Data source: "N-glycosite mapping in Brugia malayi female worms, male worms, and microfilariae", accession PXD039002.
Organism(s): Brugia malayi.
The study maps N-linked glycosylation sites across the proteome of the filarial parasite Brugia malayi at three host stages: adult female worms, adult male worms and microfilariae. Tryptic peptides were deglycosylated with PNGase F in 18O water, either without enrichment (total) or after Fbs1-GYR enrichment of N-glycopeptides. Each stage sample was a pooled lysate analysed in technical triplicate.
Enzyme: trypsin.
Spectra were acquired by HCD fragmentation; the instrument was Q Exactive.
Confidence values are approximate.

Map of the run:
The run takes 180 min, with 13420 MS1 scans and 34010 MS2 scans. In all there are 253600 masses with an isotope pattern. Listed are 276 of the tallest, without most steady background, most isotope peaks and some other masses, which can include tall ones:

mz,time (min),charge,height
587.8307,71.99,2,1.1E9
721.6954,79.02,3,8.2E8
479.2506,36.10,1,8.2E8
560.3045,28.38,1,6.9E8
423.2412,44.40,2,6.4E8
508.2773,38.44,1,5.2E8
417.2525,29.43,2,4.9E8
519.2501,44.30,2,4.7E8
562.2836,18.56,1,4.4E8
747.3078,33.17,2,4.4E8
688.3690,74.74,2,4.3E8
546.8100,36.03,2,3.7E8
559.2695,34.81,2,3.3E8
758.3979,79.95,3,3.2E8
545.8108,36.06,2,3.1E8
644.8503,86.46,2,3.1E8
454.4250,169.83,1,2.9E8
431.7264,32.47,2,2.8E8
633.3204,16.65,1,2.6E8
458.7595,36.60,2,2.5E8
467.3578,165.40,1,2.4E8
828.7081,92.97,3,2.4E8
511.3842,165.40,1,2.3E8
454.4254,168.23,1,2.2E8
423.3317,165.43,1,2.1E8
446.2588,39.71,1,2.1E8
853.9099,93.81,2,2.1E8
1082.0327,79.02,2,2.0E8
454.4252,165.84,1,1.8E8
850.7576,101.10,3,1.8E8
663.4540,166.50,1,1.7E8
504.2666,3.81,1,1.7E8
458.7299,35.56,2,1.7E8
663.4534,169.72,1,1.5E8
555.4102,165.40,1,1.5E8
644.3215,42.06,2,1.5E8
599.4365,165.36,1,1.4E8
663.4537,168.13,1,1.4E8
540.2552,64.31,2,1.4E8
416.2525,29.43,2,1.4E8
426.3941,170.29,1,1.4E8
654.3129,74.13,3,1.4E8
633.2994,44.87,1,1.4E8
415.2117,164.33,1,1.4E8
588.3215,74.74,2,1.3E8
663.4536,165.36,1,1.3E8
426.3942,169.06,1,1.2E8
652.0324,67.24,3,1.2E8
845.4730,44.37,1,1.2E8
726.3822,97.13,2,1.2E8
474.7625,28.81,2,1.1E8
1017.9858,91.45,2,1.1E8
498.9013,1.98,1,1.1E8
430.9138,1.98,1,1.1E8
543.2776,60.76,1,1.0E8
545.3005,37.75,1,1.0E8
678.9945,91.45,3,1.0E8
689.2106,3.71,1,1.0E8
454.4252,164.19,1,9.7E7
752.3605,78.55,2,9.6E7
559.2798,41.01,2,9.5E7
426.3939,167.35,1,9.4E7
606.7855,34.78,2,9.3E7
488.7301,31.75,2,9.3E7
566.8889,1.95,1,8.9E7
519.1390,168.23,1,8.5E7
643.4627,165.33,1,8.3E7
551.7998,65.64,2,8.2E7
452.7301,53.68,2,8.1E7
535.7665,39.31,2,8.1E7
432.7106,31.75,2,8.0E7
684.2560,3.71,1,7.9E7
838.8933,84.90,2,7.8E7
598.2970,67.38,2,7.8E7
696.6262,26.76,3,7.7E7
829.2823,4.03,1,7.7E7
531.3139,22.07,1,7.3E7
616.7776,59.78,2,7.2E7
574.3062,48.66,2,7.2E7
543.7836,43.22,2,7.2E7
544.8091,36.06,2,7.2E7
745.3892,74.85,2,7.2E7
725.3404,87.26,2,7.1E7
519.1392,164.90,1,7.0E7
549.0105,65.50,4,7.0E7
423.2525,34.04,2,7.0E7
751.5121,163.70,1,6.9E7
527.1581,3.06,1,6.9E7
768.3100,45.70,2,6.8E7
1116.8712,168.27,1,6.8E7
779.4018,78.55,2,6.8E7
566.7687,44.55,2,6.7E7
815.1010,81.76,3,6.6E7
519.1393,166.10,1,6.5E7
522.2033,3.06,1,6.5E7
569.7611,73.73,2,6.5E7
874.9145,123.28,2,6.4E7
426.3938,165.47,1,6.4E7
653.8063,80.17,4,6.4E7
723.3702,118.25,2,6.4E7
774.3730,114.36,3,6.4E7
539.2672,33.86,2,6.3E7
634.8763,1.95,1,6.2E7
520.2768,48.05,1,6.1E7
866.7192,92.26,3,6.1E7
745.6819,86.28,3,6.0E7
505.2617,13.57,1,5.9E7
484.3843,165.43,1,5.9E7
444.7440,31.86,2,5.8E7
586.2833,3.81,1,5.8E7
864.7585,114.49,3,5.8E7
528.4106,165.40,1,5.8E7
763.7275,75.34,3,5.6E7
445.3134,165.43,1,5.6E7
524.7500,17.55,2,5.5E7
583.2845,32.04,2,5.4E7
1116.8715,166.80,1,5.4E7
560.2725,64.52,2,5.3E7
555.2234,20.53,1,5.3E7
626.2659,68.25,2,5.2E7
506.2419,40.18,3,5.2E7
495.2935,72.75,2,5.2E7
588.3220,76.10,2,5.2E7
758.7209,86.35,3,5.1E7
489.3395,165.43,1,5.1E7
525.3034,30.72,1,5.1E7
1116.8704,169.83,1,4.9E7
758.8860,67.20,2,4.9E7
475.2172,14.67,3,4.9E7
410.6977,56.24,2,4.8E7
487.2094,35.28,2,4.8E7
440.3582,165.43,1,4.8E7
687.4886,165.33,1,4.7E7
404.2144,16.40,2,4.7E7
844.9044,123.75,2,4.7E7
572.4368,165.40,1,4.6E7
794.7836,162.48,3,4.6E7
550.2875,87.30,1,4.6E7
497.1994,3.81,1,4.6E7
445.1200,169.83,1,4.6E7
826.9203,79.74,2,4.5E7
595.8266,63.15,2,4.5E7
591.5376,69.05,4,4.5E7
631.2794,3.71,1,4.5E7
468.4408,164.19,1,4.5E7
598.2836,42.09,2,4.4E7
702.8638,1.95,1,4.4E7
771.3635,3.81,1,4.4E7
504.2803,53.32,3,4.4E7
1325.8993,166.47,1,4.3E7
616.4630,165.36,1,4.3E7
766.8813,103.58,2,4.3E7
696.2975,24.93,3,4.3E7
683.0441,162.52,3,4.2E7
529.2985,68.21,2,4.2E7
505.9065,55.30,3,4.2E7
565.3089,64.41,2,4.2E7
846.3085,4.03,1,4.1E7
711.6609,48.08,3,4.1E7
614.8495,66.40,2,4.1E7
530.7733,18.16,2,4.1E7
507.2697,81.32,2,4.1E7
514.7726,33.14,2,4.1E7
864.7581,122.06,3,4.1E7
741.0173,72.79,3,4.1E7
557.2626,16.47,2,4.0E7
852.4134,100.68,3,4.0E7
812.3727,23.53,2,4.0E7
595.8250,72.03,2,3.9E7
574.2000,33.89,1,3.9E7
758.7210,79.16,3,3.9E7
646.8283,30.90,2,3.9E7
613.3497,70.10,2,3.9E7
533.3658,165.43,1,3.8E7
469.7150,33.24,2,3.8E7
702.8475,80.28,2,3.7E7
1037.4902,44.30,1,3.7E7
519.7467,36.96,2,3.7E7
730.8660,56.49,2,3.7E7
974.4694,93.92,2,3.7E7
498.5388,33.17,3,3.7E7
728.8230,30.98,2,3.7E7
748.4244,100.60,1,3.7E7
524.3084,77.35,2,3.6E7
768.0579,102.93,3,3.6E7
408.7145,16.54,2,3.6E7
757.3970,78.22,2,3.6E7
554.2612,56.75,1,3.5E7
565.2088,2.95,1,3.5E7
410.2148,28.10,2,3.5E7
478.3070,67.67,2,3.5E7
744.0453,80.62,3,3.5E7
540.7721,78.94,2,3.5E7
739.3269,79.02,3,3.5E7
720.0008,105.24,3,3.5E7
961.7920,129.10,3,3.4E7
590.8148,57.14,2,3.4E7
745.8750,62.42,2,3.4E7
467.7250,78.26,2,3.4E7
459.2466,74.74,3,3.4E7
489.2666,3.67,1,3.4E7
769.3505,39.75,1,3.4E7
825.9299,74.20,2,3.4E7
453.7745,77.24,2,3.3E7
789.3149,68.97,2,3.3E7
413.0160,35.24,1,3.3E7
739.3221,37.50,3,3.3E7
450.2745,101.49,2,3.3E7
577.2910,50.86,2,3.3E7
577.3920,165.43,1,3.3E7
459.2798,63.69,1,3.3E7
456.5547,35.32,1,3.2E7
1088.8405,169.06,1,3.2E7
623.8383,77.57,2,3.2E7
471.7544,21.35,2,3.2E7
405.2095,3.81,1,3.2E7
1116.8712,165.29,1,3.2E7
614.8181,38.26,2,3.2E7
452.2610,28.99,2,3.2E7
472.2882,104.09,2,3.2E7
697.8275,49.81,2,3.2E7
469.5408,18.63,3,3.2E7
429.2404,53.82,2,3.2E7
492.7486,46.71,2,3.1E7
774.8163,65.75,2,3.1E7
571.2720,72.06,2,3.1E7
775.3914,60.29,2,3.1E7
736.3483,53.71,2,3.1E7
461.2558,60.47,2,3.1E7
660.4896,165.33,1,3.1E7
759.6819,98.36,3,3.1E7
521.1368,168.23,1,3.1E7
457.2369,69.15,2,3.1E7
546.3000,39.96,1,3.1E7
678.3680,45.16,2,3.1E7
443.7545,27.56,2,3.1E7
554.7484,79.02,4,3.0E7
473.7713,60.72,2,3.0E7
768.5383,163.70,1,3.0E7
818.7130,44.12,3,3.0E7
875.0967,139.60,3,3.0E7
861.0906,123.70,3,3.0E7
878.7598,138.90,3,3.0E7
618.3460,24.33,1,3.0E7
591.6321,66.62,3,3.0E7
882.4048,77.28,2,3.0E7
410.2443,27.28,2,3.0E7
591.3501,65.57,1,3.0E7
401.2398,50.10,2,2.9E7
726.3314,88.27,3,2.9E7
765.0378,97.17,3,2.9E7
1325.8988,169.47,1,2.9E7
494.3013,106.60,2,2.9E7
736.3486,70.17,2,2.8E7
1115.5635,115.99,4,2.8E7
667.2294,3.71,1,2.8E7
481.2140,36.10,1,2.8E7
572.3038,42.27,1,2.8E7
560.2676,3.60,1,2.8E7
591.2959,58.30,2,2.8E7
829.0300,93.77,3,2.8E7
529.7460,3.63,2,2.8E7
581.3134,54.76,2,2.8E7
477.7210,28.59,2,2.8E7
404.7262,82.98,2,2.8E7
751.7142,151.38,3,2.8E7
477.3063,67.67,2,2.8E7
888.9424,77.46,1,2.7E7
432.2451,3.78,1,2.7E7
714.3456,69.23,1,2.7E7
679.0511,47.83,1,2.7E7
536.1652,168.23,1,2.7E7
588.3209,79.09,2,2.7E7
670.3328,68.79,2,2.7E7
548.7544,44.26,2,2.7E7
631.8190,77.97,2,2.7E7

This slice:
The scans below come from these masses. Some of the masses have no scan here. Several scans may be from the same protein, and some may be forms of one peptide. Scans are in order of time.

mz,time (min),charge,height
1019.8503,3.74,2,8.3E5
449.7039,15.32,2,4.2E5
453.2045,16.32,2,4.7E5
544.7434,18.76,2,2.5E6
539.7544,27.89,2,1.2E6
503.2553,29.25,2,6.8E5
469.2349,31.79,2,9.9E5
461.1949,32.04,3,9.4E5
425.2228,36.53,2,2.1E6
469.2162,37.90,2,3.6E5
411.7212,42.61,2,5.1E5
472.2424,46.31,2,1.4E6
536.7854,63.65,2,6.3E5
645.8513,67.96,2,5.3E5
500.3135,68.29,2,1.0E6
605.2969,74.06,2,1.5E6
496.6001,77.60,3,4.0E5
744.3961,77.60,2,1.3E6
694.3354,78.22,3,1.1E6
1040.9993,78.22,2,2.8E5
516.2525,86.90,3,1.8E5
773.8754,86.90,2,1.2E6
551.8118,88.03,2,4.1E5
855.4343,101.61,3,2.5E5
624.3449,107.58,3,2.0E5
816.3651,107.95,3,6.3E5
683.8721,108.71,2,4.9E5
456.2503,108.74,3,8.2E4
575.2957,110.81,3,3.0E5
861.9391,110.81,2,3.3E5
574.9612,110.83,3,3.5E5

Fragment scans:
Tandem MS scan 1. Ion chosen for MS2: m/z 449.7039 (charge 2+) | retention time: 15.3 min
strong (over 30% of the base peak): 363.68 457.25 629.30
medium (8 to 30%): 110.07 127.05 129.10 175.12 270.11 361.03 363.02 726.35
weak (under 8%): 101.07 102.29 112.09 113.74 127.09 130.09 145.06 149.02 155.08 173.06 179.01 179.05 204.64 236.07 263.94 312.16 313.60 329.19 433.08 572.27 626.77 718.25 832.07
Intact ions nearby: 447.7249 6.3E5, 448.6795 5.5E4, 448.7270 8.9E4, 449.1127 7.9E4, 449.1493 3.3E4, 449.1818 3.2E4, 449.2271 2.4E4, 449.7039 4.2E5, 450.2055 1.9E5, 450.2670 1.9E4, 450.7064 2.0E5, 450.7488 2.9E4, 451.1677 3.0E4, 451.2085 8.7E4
Fragment ions:
101.07 imm. Q
112.09 imm. R-NH3
127.09 internal PG-CO
145.06 a2
155.08 internal PG
173.06 b2
175.12 y1
270.11 b3
312.16 y3-NH3
329.19 y3
363.68 y7++
457.25 y4
572.27 y5
629.30 y6
726.35 y7
Rank 1: GDPGDQGPR
ID confidence: 0.99
Source protein: Bm7758 (Bm7758, A0A1I9GC31)

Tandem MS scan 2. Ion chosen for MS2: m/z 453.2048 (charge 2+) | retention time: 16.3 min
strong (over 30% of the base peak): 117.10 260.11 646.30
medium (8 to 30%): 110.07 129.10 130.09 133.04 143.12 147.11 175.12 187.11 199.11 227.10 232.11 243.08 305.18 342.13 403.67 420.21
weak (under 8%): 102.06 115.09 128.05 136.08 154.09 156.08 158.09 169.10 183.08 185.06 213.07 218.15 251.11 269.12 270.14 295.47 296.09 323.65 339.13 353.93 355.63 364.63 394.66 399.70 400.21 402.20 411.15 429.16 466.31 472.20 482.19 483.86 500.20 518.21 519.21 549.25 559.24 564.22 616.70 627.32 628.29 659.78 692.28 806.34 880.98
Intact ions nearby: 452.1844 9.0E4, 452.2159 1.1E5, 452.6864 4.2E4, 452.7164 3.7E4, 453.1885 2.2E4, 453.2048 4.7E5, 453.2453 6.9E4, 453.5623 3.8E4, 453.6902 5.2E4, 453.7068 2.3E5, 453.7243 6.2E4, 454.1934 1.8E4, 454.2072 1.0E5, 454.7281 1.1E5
Fragment ions:
102.06 imm. E
129.10 y1-H2O
130.09 y1-NH3
133.04 imm. C(cam)
147.11 y1
199.11 internal PE-CO
218.15 y2
227.10 internal PE
232.11 a2
260.11 b2
305.18 y3
323.65 y6++
342.13 internal PED
394.66 y7-H2O++
402.20 y4-H2O
403.67 y7++
420.21 y4
429.16 internal PEDS
500.20 internal PEDSA
549.25 y5
628.29 y6-H2O
646.30 y6
806.34 y7
Rank 1: VC(+57.02)PEDSAK
ID confidence: 0.99
Source protein: Bm4269 (bma-strl-1.1, A0A0H5S7L4)

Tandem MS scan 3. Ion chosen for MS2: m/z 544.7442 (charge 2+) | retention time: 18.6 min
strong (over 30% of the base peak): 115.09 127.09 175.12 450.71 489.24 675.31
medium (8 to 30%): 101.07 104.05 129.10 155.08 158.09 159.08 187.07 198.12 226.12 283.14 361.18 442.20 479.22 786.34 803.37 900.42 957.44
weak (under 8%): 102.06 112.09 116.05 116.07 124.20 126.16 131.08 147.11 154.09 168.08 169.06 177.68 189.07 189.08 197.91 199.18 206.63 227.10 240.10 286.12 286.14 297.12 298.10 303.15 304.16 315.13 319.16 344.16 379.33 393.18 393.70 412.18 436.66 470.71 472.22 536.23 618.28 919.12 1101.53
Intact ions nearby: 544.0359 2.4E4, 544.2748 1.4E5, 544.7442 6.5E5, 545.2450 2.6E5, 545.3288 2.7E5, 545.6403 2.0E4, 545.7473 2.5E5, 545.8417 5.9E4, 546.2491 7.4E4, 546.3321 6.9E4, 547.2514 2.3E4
Fragment ions:
101.07 imm. Q
102.06 imm. E
104.05 imm. M
112.09 imm. R-NH3
127.09 internal GP-CO
155.08 internal GP
158.09 y1-NH3
159.08 internal GE-CO
169.06 internal GE-H2O
175.12 y1
187.07 internal GE
189.07 b2
198.12 internal PQ-CO
226.12 internal PQ
283.14 internal GPQ
286.12 b3
297.12 internal QGE-H2O
304.16 y2
315.13 internal QGE
344.16 y3-NH3
361.18 y3
393.18 y7-H2O++
412.18 internal PQGE
442.20 y8-NH3++
450.71 y8++
470.71 y9-NH3++
472.22 y4-NH3
479.22 y9++
489.24 y4
536.23 precursor-NH3++
618.28 y5
675.31 y6
786.34 y7-NH3
803.37 y7
900.42 y8
957.44 y9
Rank 1: MGPQGEQGER
ID confidence: 0.99
Source protein: Bm7758 (Bm7758, A0A1I9GC31)

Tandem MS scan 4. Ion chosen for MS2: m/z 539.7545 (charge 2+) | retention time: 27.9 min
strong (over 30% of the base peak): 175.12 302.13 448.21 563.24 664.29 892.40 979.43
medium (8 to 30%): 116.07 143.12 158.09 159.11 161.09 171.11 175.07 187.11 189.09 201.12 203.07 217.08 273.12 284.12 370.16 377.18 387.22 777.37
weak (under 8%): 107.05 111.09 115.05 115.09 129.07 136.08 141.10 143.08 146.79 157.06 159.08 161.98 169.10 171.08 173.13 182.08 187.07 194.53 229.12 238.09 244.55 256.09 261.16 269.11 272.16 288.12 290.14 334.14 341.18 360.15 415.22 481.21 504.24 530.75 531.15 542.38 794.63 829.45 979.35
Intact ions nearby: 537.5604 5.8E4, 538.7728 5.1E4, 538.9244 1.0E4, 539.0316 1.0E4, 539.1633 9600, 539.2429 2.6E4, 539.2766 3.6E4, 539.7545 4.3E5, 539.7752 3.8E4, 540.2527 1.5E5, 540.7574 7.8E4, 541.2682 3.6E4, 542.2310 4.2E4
Fragment ions:
158.09 y1-NH3
159.08 internal AS
159.11 a2
169.10 b2-H2O
175.07 internal SD-CO
175.12 y1
187.07 internal DA
187.11 b2
189.09 internal TD-CO
201.12 internal DI-CO
203.07 internal SD
217.08 internal TD
229.12 internal DI
273.12 y2-NH3
284.12 b3-H2O
288.12 internal TDA
290.14 y2
302.13 b3
360.15 y3-NH3
377.18 y3
387.22 a4
415.22 b4
448.21 y4
481.21 y9-H2O++
530.75 precursor-H2O++
563.24 y5
664.29 y6
777.37 y7
892.40 y8
979.43 y9
Rank 1: VSDITDASDR
ID confidence: 0.99
Source protein: Coatomer subunit delta (bma-copd-1, A0A0K0J4R9)

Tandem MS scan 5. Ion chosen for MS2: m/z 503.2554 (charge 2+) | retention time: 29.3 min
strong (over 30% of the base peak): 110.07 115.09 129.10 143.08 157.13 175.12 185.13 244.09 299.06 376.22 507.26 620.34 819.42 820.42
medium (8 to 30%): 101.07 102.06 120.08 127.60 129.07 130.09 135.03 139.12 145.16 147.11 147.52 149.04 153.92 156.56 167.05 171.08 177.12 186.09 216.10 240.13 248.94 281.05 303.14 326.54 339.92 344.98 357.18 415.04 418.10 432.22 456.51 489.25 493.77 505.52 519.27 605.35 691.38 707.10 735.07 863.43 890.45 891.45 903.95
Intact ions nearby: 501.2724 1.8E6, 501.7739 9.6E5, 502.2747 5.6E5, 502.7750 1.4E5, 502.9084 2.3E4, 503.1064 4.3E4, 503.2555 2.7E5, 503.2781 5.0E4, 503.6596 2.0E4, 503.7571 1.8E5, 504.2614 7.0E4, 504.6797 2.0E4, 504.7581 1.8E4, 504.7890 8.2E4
Fragment ions:
101.07 imm. Q
102.06 imm. E
115.09 a2
129.10 y1-H2O
130.09 y1-NH3
143.08 b2
147.11 y1
357.18 internal NEL
376.22 y3
432.22 y7++
489.25 y4-H2O
507.26 y4
620.34 y5
863.43 y7
Rank 1: AANELMTQK
ID confidence: 0.85
Source protein: Coatomer subunit delta (bma-copd-1, A0A0K0J4R9)

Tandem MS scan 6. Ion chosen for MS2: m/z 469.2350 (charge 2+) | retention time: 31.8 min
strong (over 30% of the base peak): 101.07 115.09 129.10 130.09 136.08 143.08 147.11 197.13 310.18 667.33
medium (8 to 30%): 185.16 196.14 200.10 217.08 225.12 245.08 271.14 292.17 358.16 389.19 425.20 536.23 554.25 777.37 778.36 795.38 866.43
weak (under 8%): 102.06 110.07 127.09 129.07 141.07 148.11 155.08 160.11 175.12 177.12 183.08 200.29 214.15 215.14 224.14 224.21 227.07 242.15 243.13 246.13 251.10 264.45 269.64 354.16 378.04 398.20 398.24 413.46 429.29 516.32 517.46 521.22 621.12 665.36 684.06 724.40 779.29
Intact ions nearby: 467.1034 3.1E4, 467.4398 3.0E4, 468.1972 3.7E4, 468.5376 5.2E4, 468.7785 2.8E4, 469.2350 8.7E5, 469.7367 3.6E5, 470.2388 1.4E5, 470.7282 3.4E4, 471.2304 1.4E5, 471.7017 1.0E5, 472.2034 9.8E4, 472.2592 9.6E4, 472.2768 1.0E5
Fragment ions:
101.07 imm. Q
102.06 imm. E
115.09 a2
129.10 y1-H2O
130.09 y1-NH3
136.08 imm. Y
143.08 b2
147.11 y1
200.10 internal AQ
214.15 internal QL-CO
215.14 internal LE-CO
217.08 internal ED-CO
225.12 internal LE-H2O
227.07 internal ED-H2O
242.15 internal QL
243.13 internal LE
245.08 internal ED
271.14 b3
292.17 y2-H2O
310.18 y2
358.16 internal LED
389.19 y6-H2O++
398.20 y6++
425.20 y3
536.23 y4-H2O
554.25 y4
667.33 y5
777.37 y6-H2O
778.36 y6-NH3
795.38 y6
866.43 y7
Rank 1: AAQLEDYK
ID confidence: 0.99
Source protein: BMA-SNAP-1, isoform f (Bma-snap-1, A0A1P6BWA9)

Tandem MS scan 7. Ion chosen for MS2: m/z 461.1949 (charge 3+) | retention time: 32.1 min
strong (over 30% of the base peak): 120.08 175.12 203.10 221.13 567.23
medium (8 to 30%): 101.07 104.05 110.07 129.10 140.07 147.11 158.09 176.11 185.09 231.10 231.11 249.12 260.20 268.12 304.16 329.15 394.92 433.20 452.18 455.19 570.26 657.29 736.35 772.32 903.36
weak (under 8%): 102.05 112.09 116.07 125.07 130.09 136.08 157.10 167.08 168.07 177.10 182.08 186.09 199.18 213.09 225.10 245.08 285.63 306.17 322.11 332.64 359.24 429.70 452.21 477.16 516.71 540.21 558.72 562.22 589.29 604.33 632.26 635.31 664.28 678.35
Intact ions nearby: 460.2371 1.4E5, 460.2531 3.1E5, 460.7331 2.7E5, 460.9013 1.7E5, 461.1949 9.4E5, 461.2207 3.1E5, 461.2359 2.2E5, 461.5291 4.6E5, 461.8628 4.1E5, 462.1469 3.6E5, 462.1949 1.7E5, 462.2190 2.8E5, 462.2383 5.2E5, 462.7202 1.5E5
Fragment ions:
102.05 imm. E
104.05 imm. M
110.07 imm. H
112.09 imm. R-NH3
120.08 imm. F
158.09 y1-NH3
175.12 y1
203.10 internal TE-CO
213.09 internal TE-H2O
221.13 a2
225.10 internal SH
231.10 internal TE
231.11 b2-H2O
249.12 b2
285.63 y4++
304.16 y2
329.15 y5++
433.20 y3
452.18 y7++
455.19 precursor-H2O+++
477.16 internal TEMD
516.71 y8++
567.23 y9++
570.26 y4
657.29 y5
772.32 y6
903.36 y7
Rank 1: TFTEMDSHEER
ID confidence: 0.99
Source protein: Coatomer subunit delta (bma-copd-1, A0A0K0J4R9)

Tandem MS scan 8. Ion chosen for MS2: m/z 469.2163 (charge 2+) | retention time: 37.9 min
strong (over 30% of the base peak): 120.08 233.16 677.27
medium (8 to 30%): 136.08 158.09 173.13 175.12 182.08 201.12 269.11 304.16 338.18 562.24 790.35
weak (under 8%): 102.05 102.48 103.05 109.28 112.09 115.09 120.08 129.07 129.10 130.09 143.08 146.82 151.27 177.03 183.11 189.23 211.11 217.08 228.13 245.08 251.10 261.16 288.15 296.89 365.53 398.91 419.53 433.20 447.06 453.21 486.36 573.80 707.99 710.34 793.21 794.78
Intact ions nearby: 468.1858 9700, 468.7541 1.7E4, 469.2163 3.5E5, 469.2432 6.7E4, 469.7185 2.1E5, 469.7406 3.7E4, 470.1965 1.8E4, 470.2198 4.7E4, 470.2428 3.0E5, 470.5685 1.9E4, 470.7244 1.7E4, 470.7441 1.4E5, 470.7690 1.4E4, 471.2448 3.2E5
Fragment ions:
102.05 imm. E
112.09 imm. R-NH3
120.08 imm. F
158.09 y1-NH3
175.12 y1
217.08 internal DE-CO
233.16 a2
245.08 internal DE
261.16 b2
304.16 y2
433.20 y3
562.24 y4
677.27 y5
790.35 y6
Rank 1: FLDEEER
ID confidence: 0.99
Source protein: Bm5991 (Bm5991, A0A0H5S752)

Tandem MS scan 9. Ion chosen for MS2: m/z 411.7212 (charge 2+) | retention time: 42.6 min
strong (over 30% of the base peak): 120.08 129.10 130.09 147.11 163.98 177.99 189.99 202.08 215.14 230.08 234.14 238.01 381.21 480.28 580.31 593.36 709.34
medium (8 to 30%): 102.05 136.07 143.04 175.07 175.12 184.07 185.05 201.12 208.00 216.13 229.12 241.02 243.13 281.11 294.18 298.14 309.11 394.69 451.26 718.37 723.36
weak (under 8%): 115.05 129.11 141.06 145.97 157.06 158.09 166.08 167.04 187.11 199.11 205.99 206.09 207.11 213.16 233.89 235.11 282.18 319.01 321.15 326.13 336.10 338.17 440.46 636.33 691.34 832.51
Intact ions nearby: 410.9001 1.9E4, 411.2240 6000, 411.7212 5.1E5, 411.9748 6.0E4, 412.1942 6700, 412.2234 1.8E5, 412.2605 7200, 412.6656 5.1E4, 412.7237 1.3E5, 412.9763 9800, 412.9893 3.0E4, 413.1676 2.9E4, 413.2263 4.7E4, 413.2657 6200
Fragment ions:
120.08 imm. F
129.10 y1-H2O
130.09 y1-NH3
147.11 y1
202.08 a2
216.13 y2-H2O
230.08 b2
234.14 y2
326.13 b3-NH3
381.21 y3
480.28 y4
593.36 y5
Rank 1: NDIVFSK
ID confidence: 0.99
Source protein: Bm4269 (bma-strl-1.1, A0A0H5S7L4)

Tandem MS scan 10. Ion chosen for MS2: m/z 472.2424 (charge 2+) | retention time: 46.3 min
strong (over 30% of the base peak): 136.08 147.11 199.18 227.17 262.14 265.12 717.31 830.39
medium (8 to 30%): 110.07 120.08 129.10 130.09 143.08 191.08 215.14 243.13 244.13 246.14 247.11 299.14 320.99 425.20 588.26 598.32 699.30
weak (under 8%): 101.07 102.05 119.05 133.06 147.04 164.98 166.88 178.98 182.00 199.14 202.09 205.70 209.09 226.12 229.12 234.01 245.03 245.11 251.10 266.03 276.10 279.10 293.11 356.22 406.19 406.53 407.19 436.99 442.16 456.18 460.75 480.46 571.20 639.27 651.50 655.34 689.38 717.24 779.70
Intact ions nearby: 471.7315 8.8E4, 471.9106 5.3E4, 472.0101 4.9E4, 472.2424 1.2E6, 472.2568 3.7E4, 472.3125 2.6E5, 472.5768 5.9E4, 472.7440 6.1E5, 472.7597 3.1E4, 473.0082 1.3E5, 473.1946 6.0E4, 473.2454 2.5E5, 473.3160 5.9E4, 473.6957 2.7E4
Fragment ions:
102.05 imm. E
129.10 y1-H2O
130.09 y1-NH3
136.08 imm. Y
147.11 y1
199.18 a2
215.14 internal LE-CO
227.17 b2
243.13 internal LE
244.13 y2-H2O
245.11 y2-NH3
251.10 internal YD-CO
262.14 y2
265.12 internal EY-CO
279.10 internal YD
293.11 internal EY
356.22 b3
406.19 internal LEY
407.19 y3-H2O
425.20 y3
442.16 internal YYD
456.18 internal EYY
571.20 internal EYYD
588.26 y4
699.30 y5-H2O
717.31 y5
830.39 y6
Rank 1: ILEYYDK
ID confidence: 0.99
Source protein: V-type proton ATPase subunit E (bma-vha-8, A0A1U7F175)

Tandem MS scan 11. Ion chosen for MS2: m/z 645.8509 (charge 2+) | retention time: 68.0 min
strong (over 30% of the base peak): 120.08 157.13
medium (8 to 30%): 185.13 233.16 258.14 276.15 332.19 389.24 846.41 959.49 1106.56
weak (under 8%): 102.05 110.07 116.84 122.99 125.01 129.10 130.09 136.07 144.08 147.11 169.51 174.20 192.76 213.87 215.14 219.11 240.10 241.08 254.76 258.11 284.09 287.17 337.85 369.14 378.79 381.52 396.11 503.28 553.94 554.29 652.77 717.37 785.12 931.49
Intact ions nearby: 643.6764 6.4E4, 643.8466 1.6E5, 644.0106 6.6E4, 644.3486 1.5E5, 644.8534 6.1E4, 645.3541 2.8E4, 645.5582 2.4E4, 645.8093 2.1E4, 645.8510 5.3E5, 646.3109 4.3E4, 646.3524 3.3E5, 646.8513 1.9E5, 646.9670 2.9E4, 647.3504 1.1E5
Fragment ions:
102.05 imm. E
120.08 imm. F
129.10 y1-H2O
130.09 y1-NH3
147.11 y1
157.13 a2
185.13 b2
219.11 internal AF
240.10 internal EQ-H2O
258.11 internal EQ
258.14 y2-H2O
276.15 y2
332.19 b3
389.24 y3
717.37 y6
846.41 y7
959.49 y8
1106.56 y9
Rank 1: IAFIEQEAIEK
ID confidence: 0.99
Source protein: V-type proton ATPase subunit E (bma-vha-8, A0A1U7F175)

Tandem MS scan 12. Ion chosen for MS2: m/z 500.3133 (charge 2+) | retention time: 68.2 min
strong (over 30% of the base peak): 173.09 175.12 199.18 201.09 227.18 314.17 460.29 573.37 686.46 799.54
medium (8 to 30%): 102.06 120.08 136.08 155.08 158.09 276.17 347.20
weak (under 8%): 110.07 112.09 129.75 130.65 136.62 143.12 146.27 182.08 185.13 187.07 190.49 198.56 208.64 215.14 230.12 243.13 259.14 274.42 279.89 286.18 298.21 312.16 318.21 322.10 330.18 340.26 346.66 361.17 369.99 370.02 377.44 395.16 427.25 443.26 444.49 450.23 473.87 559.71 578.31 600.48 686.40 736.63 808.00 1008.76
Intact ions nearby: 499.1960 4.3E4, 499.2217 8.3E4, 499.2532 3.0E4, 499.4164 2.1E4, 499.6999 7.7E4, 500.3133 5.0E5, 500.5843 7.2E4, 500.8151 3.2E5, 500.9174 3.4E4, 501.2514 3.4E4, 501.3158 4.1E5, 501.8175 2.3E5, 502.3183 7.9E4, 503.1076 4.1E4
Fragment ions:
102.06 imm. E
112.09 imm. R-NH3
158.09 y1-NH3
173.09 a2
175.12 y1
185.13 internal LA
199.18 internal II-CO
201.09 b2
215.14 internal EI-CO
227.18 internal II
243.13 internal EI
259.14 y2-NH3
276.17 y2
286.18 a3
298.21 internal ILA
314.17 b3
330.18 y3-NH3
340.26 internal III
347.20 y3
427.25 b4
443.26 y4-NH3
460.29 y4
573.37 y5
686.46 y6
799.54 y7
Rank 1: AEIIILATR
ID confidence: 0.99
Source protein: 40S ribosomal protein S3 (bma-rps-3, A0A0J9XU21)

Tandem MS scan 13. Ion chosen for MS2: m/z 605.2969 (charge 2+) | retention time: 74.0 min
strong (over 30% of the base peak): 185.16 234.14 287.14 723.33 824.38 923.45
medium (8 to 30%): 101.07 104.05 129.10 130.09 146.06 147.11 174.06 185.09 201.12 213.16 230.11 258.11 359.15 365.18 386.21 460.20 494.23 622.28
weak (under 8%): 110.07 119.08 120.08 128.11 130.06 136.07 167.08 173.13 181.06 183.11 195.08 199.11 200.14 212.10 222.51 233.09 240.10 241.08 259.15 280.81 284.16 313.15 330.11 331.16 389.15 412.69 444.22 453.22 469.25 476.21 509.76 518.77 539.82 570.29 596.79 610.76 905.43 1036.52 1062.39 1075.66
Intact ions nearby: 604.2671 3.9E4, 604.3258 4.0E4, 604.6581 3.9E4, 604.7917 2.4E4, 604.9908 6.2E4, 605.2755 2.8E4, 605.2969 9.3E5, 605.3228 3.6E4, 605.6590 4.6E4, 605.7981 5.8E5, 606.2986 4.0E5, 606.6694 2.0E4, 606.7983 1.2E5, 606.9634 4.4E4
Fragment ions:
101.07 imm. Q
104.05 imm. M
129.10 y1-H2O
130.09 y1-NH3
146.06 a1
147.11 y1
173.13 internal VT-CO
174.06 b1
183.11 internal VT-H2O
185.16 internal IV-CO
201.12 internal VT
212.10 internal TQ-H2O
213.16 internal IV
230.11 internal TQ
234.14 y2
240.10 internal QE-H2O
258.11 internal QE
259.15 a2
287.14 b2
313.15 internal TTQ-H2O
331.16 internal TTQ
359.15 internal TQE
365.18 y3
386.21 b3
389.15 internal QEM
412.69 y7++
453.22 y8-H2O++
460.20 internal TTQE
469.25 b4-H2O
476.21 y4-H2O
494.23 y4
509.76 y9-H2O++
518.77 y9++
570.29 b5-H2O
622.28 y5
723.33 y6
824.38 y7
905.43 y8-H2O
923.45 y8
1036.52 y9
Rank 1: (+42.01)-MIVTTQEMSK
ID confidence: 0.99
Source protein: 40S ribosomal protein S3 (bma-rps-3, A0A0J9XU21)

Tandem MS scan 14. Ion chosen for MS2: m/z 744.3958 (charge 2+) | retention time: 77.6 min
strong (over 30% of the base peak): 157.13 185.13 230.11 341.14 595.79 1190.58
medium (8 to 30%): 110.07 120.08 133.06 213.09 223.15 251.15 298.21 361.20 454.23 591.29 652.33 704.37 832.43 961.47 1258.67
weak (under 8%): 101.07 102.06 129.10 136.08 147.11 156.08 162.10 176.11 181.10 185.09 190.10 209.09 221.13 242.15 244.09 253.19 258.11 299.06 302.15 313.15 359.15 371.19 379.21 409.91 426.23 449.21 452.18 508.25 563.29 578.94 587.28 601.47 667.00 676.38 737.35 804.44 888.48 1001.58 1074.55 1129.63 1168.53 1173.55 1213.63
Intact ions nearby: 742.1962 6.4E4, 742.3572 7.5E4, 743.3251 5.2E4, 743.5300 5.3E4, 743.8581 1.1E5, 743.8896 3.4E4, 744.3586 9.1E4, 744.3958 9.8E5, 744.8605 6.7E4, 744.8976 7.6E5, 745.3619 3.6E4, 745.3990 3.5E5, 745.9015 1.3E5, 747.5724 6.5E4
Fragment ions:
101.07 imm. Q
102.06 imm. E
110.07 imm. H
133.06 y1
157.13 a2
185.13 b2
213.09 y2-NH3
223.15 internal IH-CO
230.11 y2
242.15 internal QI
244.09 internal DQ
251.15 internal IH
258.11 internal QE
298.21 b3
341.14 y3-H2O
359.15 y3
371.19 internal IQE
379.21 internal QIH
454.23 internal LPDQ
508.25 internal HIQE
587.28 y10-NH3++
591.29 internal PDQIH
595.79 y10++
652.33 y11++
704.37 internal PDQIHI
737.35 y6
832.43 y7-H2O
888.48 b8
961.47 y8-NH3
1001.58 b9
1129.63 b10
1173.55 y10-NH3
1190.58 y10
1258.67 b11
Rank 1: IALPDQIHIQEPN
ID confidence: 0.99
Source protein: 40S ribosomal protein S3 (bma-rps-3, A0A0J9XU21)

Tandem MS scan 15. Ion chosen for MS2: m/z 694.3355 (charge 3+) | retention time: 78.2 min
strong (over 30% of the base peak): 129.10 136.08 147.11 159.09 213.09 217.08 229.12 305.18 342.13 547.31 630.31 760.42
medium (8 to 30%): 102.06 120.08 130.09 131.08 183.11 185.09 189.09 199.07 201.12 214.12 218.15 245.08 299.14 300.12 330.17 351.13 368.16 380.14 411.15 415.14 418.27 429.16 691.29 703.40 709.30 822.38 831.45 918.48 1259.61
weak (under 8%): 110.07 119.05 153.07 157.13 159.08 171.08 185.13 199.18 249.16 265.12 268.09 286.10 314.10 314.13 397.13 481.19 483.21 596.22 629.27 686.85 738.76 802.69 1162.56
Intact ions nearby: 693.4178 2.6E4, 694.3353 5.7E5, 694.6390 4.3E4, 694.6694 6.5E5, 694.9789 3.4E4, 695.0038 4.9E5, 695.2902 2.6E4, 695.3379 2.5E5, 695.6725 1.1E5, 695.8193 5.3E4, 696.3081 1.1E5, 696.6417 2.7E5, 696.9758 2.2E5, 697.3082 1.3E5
Fragment ions:
102.06 imm. E
129.10 y1-H2O
130.09 y1-NH3
131.08 internal SA-CO
136.08 imm. Y
147.11 y1
159.08 internal SA
171.08 internal TS-H2O
185.09 internal PD-CO
189.09 internal TS
199.07 internal DT-H2O
201.12 a2
213.09 internal PD
214.12 internal GGV
217.08 internal DT
218.15 y2
229.12 b2
245.08 internal DE
305.18 y3
330.17 b3
342.13 internal PDE
380.14 internal SEY
418.27 y4
429.16 internal PDES
481.19 internal TSEY
547.31 y5
630.31 y13++
686.85 y14++
691.29 b6-H2O
703.40 y7
709.30 b6
760.42 y8
822.38 b7
831.45 y9
918.48 y10
1162.56 y12
1259.61 y13
Rank 1: IDTSEYLPDESAGGVELSAK
ID confidence: 0.99
Source protein: V-type proton ATPase subunit E (bma-vha-8, A0A1U7F175)

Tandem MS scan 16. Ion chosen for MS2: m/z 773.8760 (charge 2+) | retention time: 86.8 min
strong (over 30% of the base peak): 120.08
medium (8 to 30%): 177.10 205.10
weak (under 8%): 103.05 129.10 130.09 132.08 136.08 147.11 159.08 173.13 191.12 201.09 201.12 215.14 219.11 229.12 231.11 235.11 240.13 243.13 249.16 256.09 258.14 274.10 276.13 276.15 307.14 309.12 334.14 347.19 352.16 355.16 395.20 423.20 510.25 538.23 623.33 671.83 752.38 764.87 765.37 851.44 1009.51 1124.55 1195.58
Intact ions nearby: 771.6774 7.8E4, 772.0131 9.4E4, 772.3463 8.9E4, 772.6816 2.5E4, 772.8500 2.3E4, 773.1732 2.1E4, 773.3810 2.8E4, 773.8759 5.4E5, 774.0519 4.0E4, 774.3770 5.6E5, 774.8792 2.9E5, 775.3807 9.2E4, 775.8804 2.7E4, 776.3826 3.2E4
Fragment ions:
120.08 imm. F
129.10 y1-H2O
130.09 y1-NH3
136.08 imm. Y
147.11 y1
159.08 internal GT
173.13 internal TV-CO
177.10 a2
191.12 internal FA-CO
201.09 internal AE
201.12 internal TV
205.10 b2
215.14 internal EL-CO
219.11 internal FA
229.12 internal VE
235.11 internal YA
243.13 internal EL
256.09 internal DGT-H2O
258.14 y2-H2O
274.10 internal DGT
276.13 internal GFA
276.15 y2
334.14 internal FAD
347.19 y3
352.16 b3
395.20 a4
423.20 b4
510.25 y4
538.23 b5
623.33 y5
671.83 y12++
752.38 y6
764.87 precursor-H2O++
851.44 y7
1009.51 y9
1124.55 y10
1195.58 y11
Rank 1: FGFADGTVELYAEK
ID confidence: 0.99
Source protein: 40S ribosomal protein S3 (bma-rps-3, A0A0J9XU21)

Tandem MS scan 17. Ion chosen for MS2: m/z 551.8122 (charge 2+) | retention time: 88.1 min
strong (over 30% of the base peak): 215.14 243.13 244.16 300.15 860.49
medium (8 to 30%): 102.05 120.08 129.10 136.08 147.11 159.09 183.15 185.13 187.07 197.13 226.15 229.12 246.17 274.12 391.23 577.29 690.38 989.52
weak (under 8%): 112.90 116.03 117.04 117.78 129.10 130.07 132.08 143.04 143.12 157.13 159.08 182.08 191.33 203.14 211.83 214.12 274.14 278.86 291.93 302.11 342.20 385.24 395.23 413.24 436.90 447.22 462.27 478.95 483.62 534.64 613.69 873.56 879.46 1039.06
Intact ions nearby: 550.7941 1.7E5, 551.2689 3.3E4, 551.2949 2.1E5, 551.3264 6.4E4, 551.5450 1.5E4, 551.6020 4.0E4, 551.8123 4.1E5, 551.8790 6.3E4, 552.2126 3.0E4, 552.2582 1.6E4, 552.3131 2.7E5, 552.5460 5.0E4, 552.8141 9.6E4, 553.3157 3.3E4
Fragment ions:
102.05 imm. E
120.08 imm. F
129.10 y1-H2O
147.11 y1
159.08 internal EG-CO
187.07 internal EG
215.14 a2
226.15 y2-H2O
229.12 internal LD
243.13 b2
244.16 y2
300.15 b3
342.20 internal LLD
385.24 a4
391.23 y3
395.23 b4-H2O
413.24 b4
447.22 internal LDAF
462.27 y4
577.29 y5
690.38 y6
860.49 y8
989.52 y9
Rank 1: LEGLLDAFPK
ID confidence: 0.99
Source protein: Coatomer subunit delta (bma-copd-1, A0A0K0J4R9)

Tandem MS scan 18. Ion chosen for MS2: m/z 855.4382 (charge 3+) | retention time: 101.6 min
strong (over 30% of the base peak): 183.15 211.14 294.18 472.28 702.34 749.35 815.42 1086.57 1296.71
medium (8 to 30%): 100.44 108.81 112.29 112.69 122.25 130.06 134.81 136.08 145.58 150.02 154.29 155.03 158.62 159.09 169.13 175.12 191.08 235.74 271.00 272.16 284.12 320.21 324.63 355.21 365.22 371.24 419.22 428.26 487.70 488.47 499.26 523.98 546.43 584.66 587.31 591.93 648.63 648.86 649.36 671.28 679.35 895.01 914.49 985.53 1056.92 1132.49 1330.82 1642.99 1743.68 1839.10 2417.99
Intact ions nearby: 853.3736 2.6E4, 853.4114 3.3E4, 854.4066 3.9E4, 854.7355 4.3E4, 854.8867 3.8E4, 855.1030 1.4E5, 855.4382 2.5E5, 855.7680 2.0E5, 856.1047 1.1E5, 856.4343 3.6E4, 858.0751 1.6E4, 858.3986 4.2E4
Fragment ions:
175.12 y1
191.08 a2
272.16 internal AIS
371.24 y3
472.28 y4
587.31 y5
648.86 y12++
649.36 y12++ isotope
702.34 y6
815.42 y7
914.49 y8
985.53 y9
1086.57 y10
1296.71 y12
Rank 1: SMGSTATAISSSSVPLTAVIDDTPVR via the M+1 peak
ID confidence: 0.90
Source protein: Coatomer subunit delta (bma-copd-1, A0A0K0J4R9)

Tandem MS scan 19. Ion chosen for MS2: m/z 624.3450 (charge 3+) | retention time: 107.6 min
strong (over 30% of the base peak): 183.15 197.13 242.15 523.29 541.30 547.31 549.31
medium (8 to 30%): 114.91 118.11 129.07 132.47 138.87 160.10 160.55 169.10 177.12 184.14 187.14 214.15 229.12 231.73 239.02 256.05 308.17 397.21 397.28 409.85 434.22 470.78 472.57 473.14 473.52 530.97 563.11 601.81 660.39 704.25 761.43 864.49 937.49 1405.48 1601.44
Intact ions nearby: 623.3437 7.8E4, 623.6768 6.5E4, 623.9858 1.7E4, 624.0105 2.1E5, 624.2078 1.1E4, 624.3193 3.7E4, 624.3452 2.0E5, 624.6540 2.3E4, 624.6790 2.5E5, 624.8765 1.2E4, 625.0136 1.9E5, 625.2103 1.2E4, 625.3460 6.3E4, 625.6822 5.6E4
Fragment ions: -
Rank 1: unassigned

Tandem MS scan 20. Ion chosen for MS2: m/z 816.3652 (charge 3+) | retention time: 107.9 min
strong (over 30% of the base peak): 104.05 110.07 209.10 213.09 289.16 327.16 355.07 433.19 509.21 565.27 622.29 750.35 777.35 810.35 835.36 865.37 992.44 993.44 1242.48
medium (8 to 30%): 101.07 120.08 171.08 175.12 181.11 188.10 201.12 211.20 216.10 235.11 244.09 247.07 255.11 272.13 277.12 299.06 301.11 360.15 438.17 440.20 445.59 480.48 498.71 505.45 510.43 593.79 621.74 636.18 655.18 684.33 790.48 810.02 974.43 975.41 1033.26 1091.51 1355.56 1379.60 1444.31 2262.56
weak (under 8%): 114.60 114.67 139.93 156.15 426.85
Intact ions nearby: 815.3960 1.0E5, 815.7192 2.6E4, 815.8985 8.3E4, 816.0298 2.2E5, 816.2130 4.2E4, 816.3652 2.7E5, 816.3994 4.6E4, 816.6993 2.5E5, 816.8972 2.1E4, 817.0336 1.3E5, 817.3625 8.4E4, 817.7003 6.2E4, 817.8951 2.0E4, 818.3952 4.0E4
Fragment ions:
101.07 imm. Q
104.05 imm. M
110.07 imm. H
120.08 imm. F
175.12 y1
181.11 a2
188.10 internal NT-CO
209.10 b2
213.09 internal PD
216.10 internal NT
244.09 internal QD
247.07 internal DM
255.11 b5++
272.13 y2-NH3
277.12 internal FE
289.16 y2
301.11 internal AND
360.15 internal MDL
433.19 b8++
438.17 b4
498.71 b9++
509.21 b5
565.27 y4
593.79 y10-H2O++
621.74 b11++
622.29 b6
750.35 b7
777.35 y6
810.02 precursor-H2O+++
810.35 precursor-NH3+++
835.36 b15++
865.37 b8
974.43 y8-H2O
975.41 y8-NH3
992.44 y8
993.44 y8 isotope
1091.51 y9
1242.48 b11
1355.56 b12
Rank 1: HANDALQDMMDLVNTPDFENR via the M+1 peak
ID confidence: 0.99
Source protein: Bm4269 (bma-strl-1.1, A0A0H5S7L4)

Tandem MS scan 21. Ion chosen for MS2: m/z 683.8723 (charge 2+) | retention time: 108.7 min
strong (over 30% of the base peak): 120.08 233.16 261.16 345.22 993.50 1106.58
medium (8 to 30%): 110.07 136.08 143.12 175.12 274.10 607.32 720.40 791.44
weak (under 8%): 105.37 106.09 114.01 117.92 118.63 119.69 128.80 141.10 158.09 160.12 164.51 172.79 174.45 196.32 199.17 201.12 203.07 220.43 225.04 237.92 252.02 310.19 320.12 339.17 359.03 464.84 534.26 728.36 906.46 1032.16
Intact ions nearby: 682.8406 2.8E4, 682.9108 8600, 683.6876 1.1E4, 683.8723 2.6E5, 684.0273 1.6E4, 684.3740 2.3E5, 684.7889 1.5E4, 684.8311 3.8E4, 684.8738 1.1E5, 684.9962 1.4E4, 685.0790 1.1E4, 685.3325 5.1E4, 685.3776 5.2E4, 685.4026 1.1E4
Fragment ions:
120.08 imm. F
158.09 y1-NH3
175.12 y1
201.12 internal LS
203.07 internal SD
233.16 a2
261.16 b2
274.10 internal SDA
320.12 internal FDG
345.22 y3
607.32 y5
720.40 y6
791.44 y7
906.46 y8
993.50 y9
1106.58 y10
Rank 1: IFLSDAIFDGIR
ID confidence: 0.99
Source protein: Sterol carrier protein 2 (bma-daf-22, A0A0J9XQZ5)

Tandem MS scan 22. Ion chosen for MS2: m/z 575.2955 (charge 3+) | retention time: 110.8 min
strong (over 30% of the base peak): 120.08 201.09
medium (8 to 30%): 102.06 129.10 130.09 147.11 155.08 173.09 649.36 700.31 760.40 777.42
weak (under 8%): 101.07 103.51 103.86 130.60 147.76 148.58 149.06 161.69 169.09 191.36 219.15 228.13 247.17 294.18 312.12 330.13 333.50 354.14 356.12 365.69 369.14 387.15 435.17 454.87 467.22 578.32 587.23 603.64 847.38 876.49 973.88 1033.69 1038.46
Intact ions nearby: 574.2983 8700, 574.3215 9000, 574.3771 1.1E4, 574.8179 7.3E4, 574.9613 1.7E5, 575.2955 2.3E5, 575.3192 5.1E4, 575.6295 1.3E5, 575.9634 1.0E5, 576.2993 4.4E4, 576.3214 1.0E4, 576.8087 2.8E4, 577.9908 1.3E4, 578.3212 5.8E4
Fragment ions:
101.07 imm. Q
102.06 imm. E
120.08 imm. F
129.10 y1-H2O
130.09 y1-NH3
147.11 y1
173.09 a2
201.09 b2
228.13 internal VQ
294.18 y2
312.12 b3-H2O
330.13 b3
387.15 internal EAAD
578.32 y5
587.23 b6
649.36 y6
700.31 b7
760.40 y7-NH3
777.42 y7
847.38 b8
876.49 y8
Rank 1: AEEAADLFVQAGNLFK via the M+1 peak
ID confidence: 0.99
Source protein: BMA-SNAP-1, isoform f (Bma-snap-1, A0A1P6BWA9)

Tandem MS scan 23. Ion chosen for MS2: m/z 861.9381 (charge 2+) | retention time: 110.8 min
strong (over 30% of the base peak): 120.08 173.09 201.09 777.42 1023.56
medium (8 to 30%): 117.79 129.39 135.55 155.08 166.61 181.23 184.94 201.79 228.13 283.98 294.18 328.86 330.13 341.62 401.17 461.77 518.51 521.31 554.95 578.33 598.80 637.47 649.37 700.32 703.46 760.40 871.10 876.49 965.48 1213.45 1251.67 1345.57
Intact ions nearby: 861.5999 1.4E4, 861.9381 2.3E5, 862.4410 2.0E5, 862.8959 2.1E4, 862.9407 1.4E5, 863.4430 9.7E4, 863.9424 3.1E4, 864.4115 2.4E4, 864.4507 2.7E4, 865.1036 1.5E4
Fragment ions:
120.08 imm. F
173.09 a2
201.09 b2
228.13 internal VQ
294.18 y2
330.13 b3
401.17 b4
521.31 y4
578.33 y5
649.37 y6
700.32 b7
760.40 y7-NH3
777.42 y7
876.49 y8
1023.56 y9
1251.67 y11
Rank 1: AEEAADLFVQAGNLFK
ID confidence: 0.99
Source protein: BMA-SNAP-1, isoform f (Bma-snap-1, A0A1P6BWA9)

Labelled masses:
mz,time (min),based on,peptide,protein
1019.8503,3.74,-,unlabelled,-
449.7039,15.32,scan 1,GDPGDQGPR,Bm7758 (A0A1I9GC31)
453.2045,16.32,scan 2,VC(+57.02)PEDSAK,bma-strl-1.1
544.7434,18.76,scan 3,MGPQGEQGER,Bm7758 (A0A1I9GC31)
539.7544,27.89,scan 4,VSDITDASDR,bma-copd-1
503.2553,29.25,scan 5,AANELMTQK,bma-copd-1
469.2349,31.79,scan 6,AAQLEDYK,Bma-snap-1
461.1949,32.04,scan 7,TFTEMDSHEER,bma-copd-1
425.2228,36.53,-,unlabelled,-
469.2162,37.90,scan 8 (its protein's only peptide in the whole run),FLDEEER,Bm5991 (A0A0H5S752) (rests on one peptide)
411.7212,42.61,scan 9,NDIVFSK,bma-strl-1.1
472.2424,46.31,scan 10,ILEYYDK,bma-vha-8
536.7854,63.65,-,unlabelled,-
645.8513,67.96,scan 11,IAFIEQEAIEK,bma-vha-8
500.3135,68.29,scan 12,AEIIILATR,bma-rps-3
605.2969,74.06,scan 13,(+42.01)-MIVTTQEMSK,bma-rps-3
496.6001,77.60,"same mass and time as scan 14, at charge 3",IALPDQIHIQEPN,bma-rps-3
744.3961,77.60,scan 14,IALPDQIHIQEPN,bma-rps-3
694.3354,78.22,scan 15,IDTSEYLPDESAGGVELSAK,bma-vha-8
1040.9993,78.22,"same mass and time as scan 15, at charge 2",IDTSEYLPDESAGGVELSAK,bma-vha-8
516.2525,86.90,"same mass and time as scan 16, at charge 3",FGFADGTVELYAEK,bma-rps-3
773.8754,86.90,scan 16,FGFADGTVELYAEK,bma-rps-3
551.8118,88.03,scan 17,LEGLLDAFPK,bma-copd-1
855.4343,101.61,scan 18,SMGSTATAISSSSVPLTAVIDDTPVR via the M+1 peak,bma-copd-1
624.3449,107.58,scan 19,unlabelled,-
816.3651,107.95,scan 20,HANDALQDMMDLVNTPDFENR via the M+1 peak,bma-strl-1.1
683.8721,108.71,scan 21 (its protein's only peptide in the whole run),IFLSDAIFDGIR,bma-daf-22 (rests on one peptide)
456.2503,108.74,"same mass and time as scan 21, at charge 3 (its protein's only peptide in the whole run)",IFLSDAIFDGIR,bma-daf-22 (rests on one peptide)
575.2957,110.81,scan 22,AEEAADLFVQAGNLFK via the M+1 peak,Bma-snap-1
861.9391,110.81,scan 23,AEEAADLFVQAGNLFK,Bma-snap-1
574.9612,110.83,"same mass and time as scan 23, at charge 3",AEEAADLFVQAGNLFK,Bma-snap-1

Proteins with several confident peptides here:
- Scans 1 and 3: 2 peptides of Bm7758 (Bm7758, A0A1I9GC31). These scans cover residues 64-72 and 96-105 of its 117 residues.
- Scans 2, 9 and 20: 3 peptides of Bm4269 (bma-strl-1.1, A0A0H5S7L4). These scans cover residues 27-47, 58-64 and 179-186 of its 234 residues.
- Scans 4, 5, 7, 17 and 18: 5 peptides of Coatomer subunit delta (bma-copd-1, A0A0K0J4R9). These scans cover residues 30-39, 136-146, 158-166, 183-208 and 255-264 of its 516 residues.
- Scans 6, 22 and 23: 2 peptides of BMA-SNAP-1, isoform f (Bma-snap-1, A0A1P6BWA9). These scans cover residues 35-50 and 170-177 of its 294 residues.
- Scans 10, 11 and 15: 3 peptides of V-type proton ATPase subunit E (bma-vha-8, A0A1U7F175). These scans cover residues 16-26, 53-59 and 167-186 of its 226 residues.
- Scans 12, 13, 14 and 16: 4 peptides of 40S ribosomal protein S3 (bma-rps-3, A0A0J9XU21). These scans cover residues 1-10, 49-57, 80-93 and 205-217 of its 250 residues.